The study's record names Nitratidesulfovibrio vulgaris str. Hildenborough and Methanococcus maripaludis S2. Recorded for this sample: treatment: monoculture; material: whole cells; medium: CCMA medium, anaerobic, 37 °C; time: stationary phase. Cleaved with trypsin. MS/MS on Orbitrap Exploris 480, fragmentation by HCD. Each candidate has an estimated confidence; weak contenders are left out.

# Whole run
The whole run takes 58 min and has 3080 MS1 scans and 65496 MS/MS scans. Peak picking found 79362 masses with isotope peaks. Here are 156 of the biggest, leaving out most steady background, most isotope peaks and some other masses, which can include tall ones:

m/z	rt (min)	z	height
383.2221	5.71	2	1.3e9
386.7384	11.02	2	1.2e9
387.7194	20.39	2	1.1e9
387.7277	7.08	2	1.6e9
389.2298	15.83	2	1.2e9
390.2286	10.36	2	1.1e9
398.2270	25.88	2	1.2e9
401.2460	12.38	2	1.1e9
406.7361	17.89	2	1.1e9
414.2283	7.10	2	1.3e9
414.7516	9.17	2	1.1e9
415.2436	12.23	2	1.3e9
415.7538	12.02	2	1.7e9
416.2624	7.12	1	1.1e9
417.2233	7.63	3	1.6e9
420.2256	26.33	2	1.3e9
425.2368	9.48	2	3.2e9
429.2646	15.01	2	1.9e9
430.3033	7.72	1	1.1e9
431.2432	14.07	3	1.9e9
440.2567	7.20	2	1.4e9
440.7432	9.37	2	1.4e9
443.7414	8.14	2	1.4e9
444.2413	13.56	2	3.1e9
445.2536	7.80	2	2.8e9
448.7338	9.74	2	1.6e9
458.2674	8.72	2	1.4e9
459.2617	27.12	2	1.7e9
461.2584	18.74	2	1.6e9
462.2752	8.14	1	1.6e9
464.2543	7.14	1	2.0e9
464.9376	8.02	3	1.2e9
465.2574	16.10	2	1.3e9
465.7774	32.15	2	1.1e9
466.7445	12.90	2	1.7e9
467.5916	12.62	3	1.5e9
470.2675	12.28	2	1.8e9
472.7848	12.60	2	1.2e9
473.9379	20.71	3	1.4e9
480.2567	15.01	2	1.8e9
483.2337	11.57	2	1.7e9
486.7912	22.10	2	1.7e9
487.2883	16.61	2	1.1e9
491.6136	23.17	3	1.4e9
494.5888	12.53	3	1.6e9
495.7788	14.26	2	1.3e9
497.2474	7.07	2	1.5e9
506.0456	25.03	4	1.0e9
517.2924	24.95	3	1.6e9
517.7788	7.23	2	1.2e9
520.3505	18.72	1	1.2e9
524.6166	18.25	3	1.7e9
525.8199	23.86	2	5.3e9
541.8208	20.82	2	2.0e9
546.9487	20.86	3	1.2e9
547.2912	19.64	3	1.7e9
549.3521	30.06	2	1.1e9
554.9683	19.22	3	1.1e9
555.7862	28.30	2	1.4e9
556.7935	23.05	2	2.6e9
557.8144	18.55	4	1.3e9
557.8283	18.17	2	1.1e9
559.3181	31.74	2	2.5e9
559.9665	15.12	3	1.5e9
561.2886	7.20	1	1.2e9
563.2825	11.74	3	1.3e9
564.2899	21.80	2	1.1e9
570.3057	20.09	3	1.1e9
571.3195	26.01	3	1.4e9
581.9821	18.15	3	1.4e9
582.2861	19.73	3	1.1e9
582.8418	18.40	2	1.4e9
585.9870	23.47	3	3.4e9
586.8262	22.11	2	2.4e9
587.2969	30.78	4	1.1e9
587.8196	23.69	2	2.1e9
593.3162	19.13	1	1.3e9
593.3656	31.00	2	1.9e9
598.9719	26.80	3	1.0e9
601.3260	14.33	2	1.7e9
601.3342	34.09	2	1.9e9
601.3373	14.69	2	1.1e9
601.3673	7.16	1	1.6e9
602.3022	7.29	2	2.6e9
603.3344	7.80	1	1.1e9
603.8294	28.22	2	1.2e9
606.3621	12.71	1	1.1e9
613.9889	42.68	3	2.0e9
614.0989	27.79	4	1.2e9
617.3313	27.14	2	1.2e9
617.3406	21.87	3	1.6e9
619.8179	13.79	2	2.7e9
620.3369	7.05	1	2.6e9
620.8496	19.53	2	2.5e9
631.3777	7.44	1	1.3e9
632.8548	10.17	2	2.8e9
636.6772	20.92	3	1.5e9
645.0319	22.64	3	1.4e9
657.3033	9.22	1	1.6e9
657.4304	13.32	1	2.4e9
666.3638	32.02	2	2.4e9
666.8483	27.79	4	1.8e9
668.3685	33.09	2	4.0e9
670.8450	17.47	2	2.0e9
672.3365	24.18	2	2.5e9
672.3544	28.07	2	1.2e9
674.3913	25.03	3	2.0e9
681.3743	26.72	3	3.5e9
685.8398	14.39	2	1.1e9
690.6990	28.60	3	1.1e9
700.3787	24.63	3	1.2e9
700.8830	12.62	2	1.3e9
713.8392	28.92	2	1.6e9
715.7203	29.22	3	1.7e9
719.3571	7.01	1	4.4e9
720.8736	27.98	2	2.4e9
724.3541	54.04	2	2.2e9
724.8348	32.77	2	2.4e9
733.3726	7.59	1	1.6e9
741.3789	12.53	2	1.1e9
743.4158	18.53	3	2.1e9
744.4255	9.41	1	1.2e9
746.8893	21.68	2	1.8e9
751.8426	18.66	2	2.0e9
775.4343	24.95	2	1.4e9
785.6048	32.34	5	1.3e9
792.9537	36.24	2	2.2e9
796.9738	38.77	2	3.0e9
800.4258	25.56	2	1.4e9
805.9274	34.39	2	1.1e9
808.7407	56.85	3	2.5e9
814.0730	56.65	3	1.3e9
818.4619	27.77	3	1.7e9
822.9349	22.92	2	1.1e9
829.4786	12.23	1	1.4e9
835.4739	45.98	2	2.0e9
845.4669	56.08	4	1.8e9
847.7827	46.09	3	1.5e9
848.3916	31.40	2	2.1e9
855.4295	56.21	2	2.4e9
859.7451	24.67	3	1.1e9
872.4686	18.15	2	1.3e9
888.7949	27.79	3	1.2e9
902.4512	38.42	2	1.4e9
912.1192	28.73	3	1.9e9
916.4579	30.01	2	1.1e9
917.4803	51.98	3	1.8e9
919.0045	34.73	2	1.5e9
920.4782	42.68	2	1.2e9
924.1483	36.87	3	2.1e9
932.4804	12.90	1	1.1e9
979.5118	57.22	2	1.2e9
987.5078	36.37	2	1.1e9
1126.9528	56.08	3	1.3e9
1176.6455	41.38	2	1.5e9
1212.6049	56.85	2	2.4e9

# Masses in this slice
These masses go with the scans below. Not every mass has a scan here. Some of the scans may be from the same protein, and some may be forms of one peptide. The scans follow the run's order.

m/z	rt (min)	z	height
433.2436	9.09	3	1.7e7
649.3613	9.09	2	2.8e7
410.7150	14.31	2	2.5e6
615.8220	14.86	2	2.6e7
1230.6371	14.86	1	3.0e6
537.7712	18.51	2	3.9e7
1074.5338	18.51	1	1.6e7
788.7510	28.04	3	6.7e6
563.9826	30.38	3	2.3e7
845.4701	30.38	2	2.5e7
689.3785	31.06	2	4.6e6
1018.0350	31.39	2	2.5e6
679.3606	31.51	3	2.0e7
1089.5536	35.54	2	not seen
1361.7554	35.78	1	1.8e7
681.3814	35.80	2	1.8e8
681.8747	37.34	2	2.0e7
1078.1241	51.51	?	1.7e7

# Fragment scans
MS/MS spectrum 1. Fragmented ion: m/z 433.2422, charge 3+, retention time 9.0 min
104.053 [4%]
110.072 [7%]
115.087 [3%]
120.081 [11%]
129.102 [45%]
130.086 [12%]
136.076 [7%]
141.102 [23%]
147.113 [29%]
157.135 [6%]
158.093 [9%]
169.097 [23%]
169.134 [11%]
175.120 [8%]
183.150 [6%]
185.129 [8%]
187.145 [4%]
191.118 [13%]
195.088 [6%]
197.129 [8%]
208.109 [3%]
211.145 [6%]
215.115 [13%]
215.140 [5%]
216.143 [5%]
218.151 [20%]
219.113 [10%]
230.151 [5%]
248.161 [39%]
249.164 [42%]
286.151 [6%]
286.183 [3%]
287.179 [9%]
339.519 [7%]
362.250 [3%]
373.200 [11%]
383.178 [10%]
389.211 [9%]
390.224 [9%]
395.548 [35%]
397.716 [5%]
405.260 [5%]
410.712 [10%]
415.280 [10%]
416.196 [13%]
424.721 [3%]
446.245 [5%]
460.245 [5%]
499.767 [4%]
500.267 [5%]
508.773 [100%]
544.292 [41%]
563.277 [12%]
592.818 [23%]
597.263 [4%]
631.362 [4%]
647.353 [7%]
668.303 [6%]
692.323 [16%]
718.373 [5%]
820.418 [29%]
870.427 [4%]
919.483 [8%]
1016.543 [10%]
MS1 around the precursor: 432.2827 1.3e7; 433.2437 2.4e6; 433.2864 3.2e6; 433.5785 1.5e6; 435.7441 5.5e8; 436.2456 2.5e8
Interpretation: LPAPVKEGNSSAK (99%)
Fragment matches:
mz,ion
129.102,y1-H2O
130.086,y1-NH3
141.102,internal-PA-CO
147.113,y1
169.097,internal-PA
169.134,internal-PV-CO
183.150,a2
197.129,internal-PV
211.145,b2
218.151,y2
339.519,y10+++
395.548,y12+++
410.712,y8++
460.245,y9++
499.767,y10-H2O++
508.773,y10++
544.292,y11++
563.277,y6
592.818,y12++
692.323,y7
820.418,y8
919.483,y9
1016.543,y10

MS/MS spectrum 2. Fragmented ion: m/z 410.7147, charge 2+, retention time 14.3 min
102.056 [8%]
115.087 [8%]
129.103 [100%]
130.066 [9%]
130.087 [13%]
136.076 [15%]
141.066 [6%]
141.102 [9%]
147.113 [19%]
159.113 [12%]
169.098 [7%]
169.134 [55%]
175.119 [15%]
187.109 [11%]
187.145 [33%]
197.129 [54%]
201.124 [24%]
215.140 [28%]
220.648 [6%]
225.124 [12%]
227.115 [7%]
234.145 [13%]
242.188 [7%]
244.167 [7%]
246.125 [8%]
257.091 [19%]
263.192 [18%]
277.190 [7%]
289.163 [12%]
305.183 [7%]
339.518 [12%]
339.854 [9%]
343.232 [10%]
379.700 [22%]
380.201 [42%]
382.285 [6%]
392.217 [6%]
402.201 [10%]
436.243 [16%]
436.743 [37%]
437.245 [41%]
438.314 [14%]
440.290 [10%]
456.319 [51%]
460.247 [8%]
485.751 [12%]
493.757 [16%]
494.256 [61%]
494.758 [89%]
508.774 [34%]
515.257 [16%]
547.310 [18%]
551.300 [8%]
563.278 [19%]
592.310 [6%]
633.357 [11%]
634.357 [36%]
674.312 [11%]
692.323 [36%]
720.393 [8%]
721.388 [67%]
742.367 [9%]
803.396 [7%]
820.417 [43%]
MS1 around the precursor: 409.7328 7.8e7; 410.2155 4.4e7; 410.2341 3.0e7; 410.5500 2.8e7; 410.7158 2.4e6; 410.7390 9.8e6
Relative to scan 1, this peptide measures about 477.29 Da lighter. The peaks in common include that scan's y1, y6 and y7.
Interpretation: KEGNSSAK (85%); else something unlisted (15%)
Fragment matches:
mz,ion
102.056,imm. E
129.103,y1-H2O
130.087,y1-NH3
147.113,y1
201.124,y2-NH3
305.183,y3
392.217,y4
402.201,p-NH3++
563.278,y6
674.312,b7
692.323,y7
820.417,p

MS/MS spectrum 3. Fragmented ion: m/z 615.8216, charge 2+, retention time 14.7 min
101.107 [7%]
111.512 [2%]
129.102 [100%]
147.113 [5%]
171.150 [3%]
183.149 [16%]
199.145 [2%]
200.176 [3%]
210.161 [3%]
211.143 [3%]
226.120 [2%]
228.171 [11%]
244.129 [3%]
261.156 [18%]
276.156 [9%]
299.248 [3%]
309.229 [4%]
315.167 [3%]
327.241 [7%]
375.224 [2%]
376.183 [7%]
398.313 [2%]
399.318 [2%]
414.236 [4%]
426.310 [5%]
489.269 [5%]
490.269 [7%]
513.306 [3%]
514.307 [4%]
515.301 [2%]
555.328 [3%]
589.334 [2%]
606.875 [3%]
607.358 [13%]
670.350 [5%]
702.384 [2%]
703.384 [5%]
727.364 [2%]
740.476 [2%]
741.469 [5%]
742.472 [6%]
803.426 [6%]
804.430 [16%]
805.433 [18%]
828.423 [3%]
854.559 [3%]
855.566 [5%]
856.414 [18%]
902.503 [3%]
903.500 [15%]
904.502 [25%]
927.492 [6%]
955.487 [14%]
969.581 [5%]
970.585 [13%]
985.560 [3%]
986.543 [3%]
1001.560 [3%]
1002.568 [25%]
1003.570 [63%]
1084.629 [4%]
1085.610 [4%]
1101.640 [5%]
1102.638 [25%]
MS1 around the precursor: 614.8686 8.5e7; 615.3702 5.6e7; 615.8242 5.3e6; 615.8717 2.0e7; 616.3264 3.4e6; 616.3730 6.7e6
Interpretation: RGIIDDGEVKE (90%)
Fragment matches:
mz,ion
101.107,imm. K
276.156,y2
375.224,y3
555.328,b5
670.350,b6
727.364,b7
828.423,a8
856.414,b8
927.492,a9
955.487,b9
Likely also present: KVVVTNVIDNK [z=2] - y1 147.113, b2 228.171, y2 261.156, b3 327.241, y3 376.183, b4 426.310, y4 489.269, y6 702.384, y7 803.426, y9 1001.560

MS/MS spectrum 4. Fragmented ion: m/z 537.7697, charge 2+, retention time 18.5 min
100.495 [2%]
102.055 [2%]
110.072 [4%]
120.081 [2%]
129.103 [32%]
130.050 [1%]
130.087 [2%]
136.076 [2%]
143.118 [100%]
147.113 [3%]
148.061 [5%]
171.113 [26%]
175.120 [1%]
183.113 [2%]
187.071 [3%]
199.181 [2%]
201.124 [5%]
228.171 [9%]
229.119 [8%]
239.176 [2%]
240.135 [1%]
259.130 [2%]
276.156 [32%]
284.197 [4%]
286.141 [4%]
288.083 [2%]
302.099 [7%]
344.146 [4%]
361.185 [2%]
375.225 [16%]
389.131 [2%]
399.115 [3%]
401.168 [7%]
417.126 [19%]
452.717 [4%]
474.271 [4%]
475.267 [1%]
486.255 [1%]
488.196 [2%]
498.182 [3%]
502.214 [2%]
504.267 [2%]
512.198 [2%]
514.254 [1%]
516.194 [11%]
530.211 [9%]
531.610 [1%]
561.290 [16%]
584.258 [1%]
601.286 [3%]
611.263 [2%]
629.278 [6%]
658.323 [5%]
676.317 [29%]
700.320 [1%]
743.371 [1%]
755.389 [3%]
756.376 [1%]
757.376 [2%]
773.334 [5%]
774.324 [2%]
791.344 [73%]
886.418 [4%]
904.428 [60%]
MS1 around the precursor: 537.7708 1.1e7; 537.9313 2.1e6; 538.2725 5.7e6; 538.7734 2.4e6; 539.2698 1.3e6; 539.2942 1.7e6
Against scan 3, this peptide measures about 156.10 Da lighter. Shared peaks include scan 3's y2 and y3. Moved by the same mass: that scan's b6 to 514.254 (b5 here), b8 to 700.320 (b7 here).
Interpretation: GIIDDGEVKE (99%)
Fragment matches:
mz,ion
102.055,imm. E
130.050,y1-H2O
143.118,a2
148.061,y1
171.113,b2
187.071,internal-GE
201.124,internal-ID-CO
228.171,internal-VK
229.119,internal-ID
259.130,y2-NH3
276.156,y2
284.197,b3
286.141,internal-GEV
288.083,internal-DDG
302.099,internal-DGE
344.146,internal-IDD
375.225,y3
401.168,internal-IDDG
417.126,internal-DDGE
452.717,y8++
486.255,y4-H2O
504.267,y4
514.254,b5
561.290,y5
676.317,y6
700.320,b7
773.334,y7-H2O
774.324,y7-NH3
791.344,y7
886.418,y8-H2O
904.428,y8

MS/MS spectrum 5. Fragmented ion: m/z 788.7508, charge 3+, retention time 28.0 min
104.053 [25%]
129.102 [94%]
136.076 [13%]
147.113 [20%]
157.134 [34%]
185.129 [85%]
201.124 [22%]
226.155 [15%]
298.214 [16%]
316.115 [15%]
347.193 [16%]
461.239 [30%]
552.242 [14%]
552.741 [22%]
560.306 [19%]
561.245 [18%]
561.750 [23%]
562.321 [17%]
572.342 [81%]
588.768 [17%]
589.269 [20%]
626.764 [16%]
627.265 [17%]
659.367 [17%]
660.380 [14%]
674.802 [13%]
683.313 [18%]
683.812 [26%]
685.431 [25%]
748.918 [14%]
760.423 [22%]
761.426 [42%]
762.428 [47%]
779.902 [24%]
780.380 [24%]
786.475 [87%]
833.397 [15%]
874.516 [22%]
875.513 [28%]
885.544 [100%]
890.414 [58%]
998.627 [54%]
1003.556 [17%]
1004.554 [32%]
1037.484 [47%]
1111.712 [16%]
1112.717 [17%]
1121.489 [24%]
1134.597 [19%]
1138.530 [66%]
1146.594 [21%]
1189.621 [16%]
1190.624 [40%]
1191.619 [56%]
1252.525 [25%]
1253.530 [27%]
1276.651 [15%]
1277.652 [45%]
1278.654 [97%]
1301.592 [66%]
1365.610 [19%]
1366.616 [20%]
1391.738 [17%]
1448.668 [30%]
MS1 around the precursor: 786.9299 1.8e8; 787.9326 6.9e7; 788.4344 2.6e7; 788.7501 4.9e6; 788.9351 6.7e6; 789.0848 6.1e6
Interpretation: EGNSSAKFENGMLIVTLPKAEK isolated at M+1 (90%)
Fragment matches:
mz,ion
104.053,imm. M
129.102,y1-H2O
147.113,y1
347.193,y3
552.242,b11-H2O++
552.741,b11-NH3++
561.245,b11++
561.750,b11++ iso1
572.342,y5
626.764,b12++
627.265,b12++ iso1
674.802,b13-NH3++
683.313,b13++
683.812,b13++ iso1
685.431,y6
780.380,b15-H2O++
786.475,y7
885.544,y8
998.627,y9
1111.712,y10
1112.717,y10 iso1
1121.489,b11
1252.525,b12
1253.530,b12 iso1
1365.610,b13
1366.616,b13 iso1

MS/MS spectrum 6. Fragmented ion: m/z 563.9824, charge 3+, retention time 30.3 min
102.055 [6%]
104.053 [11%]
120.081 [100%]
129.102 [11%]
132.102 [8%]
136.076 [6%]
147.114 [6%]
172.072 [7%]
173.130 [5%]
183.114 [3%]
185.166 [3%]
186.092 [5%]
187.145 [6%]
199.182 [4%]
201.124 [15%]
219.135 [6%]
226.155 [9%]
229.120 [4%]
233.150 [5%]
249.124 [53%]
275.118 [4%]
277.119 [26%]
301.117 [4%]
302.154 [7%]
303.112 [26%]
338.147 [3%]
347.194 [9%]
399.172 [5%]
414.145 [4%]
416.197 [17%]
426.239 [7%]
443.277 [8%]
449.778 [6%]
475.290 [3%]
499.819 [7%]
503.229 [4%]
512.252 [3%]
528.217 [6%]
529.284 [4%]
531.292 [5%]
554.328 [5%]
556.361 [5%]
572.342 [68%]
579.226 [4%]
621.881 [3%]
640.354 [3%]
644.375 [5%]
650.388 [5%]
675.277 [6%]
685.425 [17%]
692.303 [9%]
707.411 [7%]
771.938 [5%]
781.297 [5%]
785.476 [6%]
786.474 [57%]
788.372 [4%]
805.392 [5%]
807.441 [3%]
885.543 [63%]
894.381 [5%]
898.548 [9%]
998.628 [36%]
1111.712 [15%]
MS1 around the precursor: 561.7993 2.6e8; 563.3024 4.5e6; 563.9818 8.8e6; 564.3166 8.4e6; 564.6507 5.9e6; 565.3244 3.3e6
Interpretation: FENGMLIVTLPKAEK (99%)
Fragment matches:
mz,ion
102.055,imm. E
104.053,imm. M
120.081,imm. F
129.102,y1-H2O
147.114,y1
172.072,internal-NG
173.130,internal-VT-CO
183.114,internal-VT-H2O
201.124,internal-VT
226.155,internal-PK
249.124,a2
277.119,b2
301.117,internal-ENG
302.154,internal-GML
303.112,internal-NGM
347.194,y3
416.197,internal-NGML
426.239,internal-PKAE
443.277,y8++
475.290,y4
499.819,y9++
554.328,y5-H2O
556.361,y10++
572.342,y5
579.226,b5
621.881,y11++
650.388,y12++
675.277,b6-NH3
685.425,y6
692.303,b6
707.411,y13++
771.938,y14++
786.474,y7
788.372,b7-NH3
805.392,b7
885.543,y8
998.628,y9
1111.712,y10

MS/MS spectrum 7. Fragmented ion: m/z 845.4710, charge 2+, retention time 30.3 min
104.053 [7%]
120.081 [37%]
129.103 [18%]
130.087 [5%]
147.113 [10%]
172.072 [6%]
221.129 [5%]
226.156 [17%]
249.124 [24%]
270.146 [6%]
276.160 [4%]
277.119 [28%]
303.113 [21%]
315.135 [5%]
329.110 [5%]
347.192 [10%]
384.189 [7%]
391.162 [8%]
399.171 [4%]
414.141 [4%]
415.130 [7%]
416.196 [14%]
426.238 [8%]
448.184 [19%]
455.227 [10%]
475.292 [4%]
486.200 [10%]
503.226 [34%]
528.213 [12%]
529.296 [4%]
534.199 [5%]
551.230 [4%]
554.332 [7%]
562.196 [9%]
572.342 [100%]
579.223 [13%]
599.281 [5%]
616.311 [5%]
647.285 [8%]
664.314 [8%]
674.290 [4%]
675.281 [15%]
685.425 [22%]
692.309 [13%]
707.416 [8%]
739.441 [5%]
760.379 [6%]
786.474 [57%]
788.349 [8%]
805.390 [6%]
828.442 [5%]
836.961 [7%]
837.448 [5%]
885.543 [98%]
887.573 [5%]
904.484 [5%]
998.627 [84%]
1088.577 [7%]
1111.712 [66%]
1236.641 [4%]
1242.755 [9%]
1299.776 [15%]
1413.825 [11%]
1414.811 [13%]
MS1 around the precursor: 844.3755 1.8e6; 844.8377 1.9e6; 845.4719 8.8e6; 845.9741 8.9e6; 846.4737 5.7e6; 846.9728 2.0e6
Same neutral mass as scan 6, in a different charge state and at about the same time. Shared peaks include that scan's y4, y5, y6, y7, y8, y9, y10 and y13++.
Interpretation: FENGMLIVTLPKAEK (99%)
Fragment matches:
mz,ion
104.053,imm. M
120.081,imm. F
129.103,y1-H2O
130.087,y1-NH3
147.113,y1
172.072,internal-NG
226.156,internal-PK
249.124,a2
277.119,b2
303.113,internal-NGM
347.192,y3
391.162,b3
416.196,internal-NGML
426.238,internal-PKAE
448.184,b4
475.292,y4
551.230,a5
554.332,y5-H2O
562.196,b5-NH3
572.342,y5
579.223,b5
664.314,a6
675.281,b6-NH3
685.425,y6
692.309,b6
707.416,y13++
786.474,y7
805.390,b7
836.961,p-NH3++
885.543,y8
998.627,y9
1111.712,y10
1242.755,y11
1299.776,y12
1413.825,y13

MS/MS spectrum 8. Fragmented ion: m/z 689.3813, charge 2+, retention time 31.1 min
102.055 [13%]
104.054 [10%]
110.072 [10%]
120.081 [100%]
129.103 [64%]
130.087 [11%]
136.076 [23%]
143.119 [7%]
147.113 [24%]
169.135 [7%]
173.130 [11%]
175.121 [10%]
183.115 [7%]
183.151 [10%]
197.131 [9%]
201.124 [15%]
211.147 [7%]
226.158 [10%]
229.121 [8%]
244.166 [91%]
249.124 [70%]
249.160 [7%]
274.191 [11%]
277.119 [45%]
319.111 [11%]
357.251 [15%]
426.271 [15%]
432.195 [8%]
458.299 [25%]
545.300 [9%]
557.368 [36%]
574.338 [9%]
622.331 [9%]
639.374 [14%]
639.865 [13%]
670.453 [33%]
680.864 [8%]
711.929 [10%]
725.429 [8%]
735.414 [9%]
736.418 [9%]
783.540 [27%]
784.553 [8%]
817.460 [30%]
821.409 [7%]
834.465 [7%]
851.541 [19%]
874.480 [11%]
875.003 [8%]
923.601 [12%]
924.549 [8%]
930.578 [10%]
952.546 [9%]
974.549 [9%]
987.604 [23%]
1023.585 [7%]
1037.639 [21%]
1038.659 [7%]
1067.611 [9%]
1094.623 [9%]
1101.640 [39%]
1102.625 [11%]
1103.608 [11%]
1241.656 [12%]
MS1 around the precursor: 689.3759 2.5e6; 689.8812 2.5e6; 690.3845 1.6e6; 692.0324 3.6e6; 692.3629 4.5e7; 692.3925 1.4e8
Compared with scan 7, the neutral mass is about 312.18 Da lighter. The peaks in common include scan 7's b2 and y1. Moved by the same mass: scan 7's y11 to 930.578 (y8 here), y12 to 987.604 (y9 here), y13 to 1101.640 (y10 here).
Interpretation: FENGM(+15.99)LIVTLPK (99%)
Fragment matches:
mz,ion
102.055,imm. E
104.054,imm. M
120.081,imm. F
129.103,y1-H2O
130.087,y1-NH3
147.113,y1
173.130,internal-VT-CO
183.115,internal-VT-H2O
183.151,internal-LP-CO
201.124,internal-VT
211.147,internal-LP
226.158,y2-H2O
244.166,y2
249.124,a2
277.119,b2
319.111,internal-NGM(+15.99)
357.251,y3
432.195,internal-NGM(+15.99)L
458.299,y4
557.368,y5
670.453,y6
680.864,p-NH3++
783.540,y7
923.601,y9-CH4SO
930.578,y8
987.604,y9
1037.639,y10-CH4SO
1101.640,y10

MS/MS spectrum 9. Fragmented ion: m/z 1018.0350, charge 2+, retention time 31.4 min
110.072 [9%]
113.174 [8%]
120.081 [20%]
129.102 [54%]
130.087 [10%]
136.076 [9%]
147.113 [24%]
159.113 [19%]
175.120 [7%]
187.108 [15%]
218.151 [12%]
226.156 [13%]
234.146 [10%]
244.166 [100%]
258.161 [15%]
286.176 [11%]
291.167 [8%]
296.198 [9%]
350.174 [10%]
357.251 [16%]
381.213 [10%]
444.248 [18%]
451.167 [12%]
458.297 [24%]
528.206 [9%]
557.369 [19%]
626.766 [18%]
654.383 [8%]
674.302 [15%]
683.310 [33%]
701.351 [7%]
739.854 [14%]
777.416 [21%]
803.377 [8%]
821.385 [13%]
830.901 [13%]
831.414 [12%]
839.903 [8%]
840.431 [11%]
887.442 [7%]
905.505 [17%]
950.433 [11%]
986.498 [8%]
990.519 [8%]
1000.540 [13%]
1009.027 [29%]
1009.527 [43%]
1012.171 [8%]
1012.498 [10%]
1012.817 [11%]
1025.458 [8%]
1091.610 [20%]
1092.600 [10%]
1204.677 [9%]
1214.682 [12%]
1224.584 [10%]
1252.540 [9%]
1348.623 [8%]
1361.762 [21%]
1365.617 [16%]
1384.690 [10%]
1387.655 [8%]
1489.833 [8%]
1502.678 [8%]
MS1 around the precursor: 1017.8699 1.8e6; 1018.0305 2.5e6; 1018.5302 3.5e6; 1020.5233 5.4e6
Relative to scan 8, this peptide measures about 657.31 Da heavier. Recurring here: that scan's y1, y2, y3, y4 and y5.
Interpretation: EGNSSAKFENGMLIVTLPK (99%)
Fragment matches:
mz,ion
120.081,imm. F
129.102,y1-H2O
130.087,y1-NH3
147.113,y1
226.156,y2-H2O
244.166,y2
357.251,y3
458.297,y4
528.206,b6-H2O
557.369,y5
626.766,b12++
674.302,b7
683.310,b13++
739.854,b14++
803.377,b8-H2O
821.385,b8
830.901,b16-H2O++
839.903,b16++
887.442,b17-H2O++
950.433,b9
1009.027,p-H2O++
1009.527,p-NH3++
1214.682,y11
1252.540,b12
1361.762,y12
1365.617,b13
1489.833,y13

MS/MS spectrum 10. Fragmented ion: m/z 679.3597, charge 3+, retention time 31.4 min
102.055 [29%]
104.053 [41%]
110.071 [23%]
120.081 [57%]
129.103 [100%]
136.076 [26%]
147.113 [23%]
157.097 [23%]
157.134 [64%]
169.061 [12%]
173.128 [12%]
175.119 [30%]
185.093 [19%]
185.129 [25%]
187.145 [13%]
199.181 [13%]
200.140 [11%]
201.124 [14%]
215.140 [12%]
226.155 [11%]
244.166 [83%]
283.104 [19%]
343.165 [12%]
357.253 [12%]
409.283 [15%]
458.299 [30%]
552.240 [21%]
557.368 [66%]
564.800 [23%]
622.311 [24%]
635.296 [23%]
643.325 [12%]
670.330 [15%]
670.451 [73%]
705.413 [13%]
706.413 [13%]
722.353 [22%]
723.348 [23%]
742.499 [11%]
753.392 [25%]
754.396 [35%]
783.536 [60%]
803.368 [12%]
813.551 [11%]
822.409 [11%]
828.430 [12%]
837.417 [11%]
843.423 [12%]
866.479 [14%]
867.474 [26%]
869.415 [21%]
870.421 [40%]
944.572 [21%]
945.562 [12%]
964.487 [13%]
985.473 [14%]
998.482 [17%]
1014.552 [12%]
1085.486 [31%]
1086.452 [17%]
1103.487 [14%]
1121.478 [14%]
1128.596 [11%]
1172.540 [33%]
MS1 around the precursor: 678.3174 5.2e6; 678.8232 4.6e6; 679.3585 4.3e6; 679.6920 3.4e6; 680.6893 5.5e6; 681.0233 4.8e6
Interpretation: EGNSSAKFENGMLIVTLPK isolated at M+1 (90%)
Fragment matches:
mz,ion
102.055,a1
104.053,imm. M
120.081,imm. F
129.103,y1-H2O
147.113,y1
169.061,b2-H2O
226.155,y2-H2O
244.166,y2
283.104,b3-H2O
357.253,y3
458.299,y4
552.240,b11-H2O++
557.368,y5
670.451,y6
783.536,y7
803.368,b8-H2O
1103.487,b11-H2O
1121.478,b11

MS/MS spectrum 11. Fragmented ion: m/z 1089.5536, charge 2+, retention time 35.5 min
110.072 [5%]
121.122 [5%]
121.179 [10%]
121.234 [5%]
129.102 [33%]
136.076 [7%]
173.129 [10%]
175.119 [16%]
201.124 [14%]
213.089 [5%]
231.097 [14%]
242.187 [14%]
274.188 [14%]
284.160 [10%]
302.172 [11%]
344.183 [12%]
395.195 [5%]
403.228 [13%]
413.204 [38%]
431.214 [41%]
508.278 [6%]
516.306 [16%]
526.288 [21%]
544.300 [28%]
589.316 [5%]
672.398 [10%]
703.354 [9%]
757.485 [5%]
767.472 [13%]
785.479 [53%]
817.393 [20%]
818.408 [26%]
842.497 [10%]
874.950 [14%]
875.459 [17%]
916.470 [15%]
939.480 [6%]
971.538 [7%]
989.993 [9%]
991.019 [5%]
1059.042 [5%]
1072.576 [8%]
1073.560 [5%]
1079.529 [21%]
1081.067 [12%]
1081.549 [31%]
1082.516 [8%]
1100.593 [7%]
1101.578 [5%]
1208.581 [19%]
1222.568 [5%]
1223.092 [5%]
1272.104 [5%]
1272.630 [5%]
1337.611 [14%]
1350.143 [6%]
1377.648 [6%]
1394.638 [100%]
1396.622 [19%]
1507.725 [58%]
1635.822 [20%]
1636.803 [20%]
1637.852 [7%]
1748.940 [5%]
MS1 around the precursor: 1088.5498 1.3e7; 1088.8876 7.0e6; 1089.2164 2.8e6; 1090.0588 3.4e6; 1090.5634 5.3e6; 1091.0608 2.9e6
Interpretation: no confident match

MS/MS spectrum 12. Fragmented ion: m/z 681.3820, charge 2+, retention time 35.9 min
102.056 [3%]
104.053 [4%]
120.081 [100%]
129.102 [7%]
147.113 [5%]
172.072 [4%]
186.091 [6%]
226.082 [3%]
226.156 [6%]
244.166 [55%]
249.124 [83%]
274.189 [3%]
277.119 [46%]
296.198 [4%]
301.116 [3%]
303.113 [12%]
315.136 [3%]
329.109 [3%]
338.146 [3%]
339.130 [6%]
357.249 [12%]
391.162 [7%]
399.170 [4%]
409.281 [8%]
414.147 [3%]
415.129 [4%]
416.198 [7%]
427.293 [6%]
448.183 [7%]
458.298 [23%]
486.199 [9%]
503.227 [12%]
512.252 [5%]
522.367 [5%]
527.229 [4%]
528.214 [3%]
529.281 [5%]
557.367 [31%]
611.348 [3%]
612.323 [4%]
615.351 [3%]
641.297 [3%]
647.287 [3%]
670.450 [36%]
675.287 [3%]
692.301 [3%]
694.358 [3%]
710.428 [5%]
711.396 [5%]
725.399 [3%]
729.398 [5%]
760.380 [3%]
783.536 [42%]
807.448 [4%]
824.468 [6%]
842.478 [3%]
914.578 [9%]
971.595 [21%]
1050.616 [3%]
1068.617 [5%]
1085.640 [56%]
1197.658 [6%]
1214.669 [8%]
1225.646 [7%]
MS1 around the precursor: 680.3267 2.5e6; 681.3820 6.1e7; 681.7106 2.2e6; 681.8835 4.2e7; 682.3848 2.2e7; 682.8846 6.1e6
Compared with scan 8, the neutral mass is about 16.00 Da lighter. The peaks in common include scan 8's b2, y1, y2, y3, y4, y5, y6 and y7. Shifted by that mass: scan 8's y8 to 914.578, y9 to 971.595, y10 to 1085.640.
Interpretation: FENGMLIVTLPK (99%)
Fragment matches:
mz,ion
102.056,imm. E
104.053,imm. M
120.081,imm. F
129.102,y1-H2O
147.113,y1
172.072,internal-NG
226.156,y2-H2O
244.166,y2
249.124,a2
277.119,b2
301.116,internal-ENG
303.113,internal-NGM
357.249,y3
391.162,b3
416.198,internal-NGML
427.293,internal-LIVT
448.183,b4
458.298,y4
557.367,y5
670.450,y6
675.287,b6-NH3
692.301,b6
783.536,y7
914.578,y8
971.595,y9
1068.617,y10-NH3
1085.640,y10
1197.658,y11-NH3
1214.669,y11

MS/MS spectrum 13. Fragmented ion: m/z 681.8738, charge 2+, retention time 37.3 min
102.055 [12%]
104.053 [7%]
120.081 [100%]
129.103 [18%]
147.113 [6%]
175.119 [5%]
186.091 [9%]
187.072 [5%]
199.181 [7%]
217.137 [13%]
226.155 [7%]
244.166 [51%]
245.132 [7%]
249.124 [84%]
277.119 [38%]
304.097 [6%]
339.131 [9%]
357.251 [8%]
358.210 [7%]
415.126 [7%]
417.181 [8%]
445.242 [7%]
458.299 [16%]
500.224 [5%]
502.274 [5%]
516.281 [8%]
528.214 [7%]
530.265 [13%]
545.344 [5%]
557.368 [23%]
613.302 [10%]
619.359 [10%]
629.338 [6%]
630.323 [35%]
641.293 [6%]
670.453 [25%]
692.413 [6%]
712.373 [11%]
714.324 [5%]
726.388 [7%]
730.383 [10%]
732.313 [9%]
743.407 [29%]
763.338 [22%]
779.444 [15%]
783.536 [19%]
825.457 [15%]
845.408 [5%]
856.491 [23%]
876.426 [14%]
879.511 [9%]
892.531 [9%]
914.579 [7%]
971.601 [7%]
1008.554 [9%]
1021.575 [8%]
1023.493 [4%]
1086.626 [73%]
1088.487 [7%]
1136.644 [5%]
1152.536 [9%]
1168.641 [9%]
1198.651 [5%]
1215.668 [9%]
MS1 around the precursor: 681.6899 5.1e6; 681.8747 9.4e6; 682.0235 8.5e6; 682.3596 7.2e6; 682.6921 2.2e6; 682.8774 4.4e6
Against scan 12, the neutral mass is about 0.98 Da heavier. Recurring here: that scan's y2, y3, y4, y5, y6, y7, y8 and y9. Shifted by that mass: scan 12's y10 to 1086.626, y11 to 1215.668.
Interpretation: FEN(+0.98)GMLIVTLPK (99%)
Fragment matches:
mz,ion
102.055,imm. E
104.053,imm. M
120.081,imm. F
129.103,y1-H2O
147.113,y1
217.137,internal-ML-CO
226.155,y2-H2O
244.166,y2
245.132,internal-ML
249.124,a2
277.119,b2
304.097,internal-N(+0.98)GM
357.251,y3
417.181,internal-N(+0.98)GML
458.299,y4
557.368,y5
670.453,y6
783.536,y7
914.579,y8
971.601,y9
1086.626,y10
1198.651,y11-NH3
1215.668,y11

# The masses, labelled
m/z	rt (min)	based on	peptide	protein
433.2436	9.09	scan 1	LPAPVKEGNSSAK	hsp20
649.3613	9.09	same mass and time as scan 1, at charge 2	LPAPVKEGNSSAK	hsp20
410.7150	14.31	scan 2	KEGNSSAK	hsp20
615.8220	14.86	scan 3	RGIIDDGEVKE	speH
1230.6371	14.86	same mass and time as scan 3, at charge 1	RGIIDDGEVKE	speH
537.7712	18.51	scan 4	GIIDDGEVKE	speH
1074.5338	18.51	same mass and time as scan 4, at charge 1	GIIDDGEVKE	speH
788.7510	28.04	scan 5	EGNSSAKFENGMLIVTLPKAEK isolated at M+1	hsp20
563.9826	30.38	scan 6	FENGMLIVTLPKAEK	hsp20
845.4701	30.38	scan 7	FENGMLIVTLPKAEK	hsp20
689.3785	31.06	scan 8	FENGM(+15.99)LIVTLPK	hsp20
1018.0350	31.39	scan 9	EGNSSAKFENGMLIVTLPK	hsp20
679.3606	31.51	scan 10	EGNSSAKFENGMLIVTLPK isolated at M+1	hsp20
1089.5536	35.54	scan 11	unassigned	-
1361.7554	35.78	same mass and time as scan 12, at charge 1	FENGMLIVTLPK	hsp20
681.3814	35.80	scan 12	FENGMLIVTLPK	hsp20
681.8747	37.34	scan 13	FEN(+0.98)GMLIVTLPK	hsp20
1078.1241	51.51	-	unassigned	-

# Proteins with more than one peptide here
- Scans 1, 2, 5, 6, 7, 8, 9, 10, 12 and 13: 6 peptides of Heat shock protein Hsp20 (hsp20, Q6LZE5). These scans cover residues 118-145 of its 154 residues.
- Scans 3 and 4: 2 peptides of S-adenosylmethionine decarboxylase proenzyme (speH, Q6LWX1). These scans cover residues 112-122 of its 122 residues.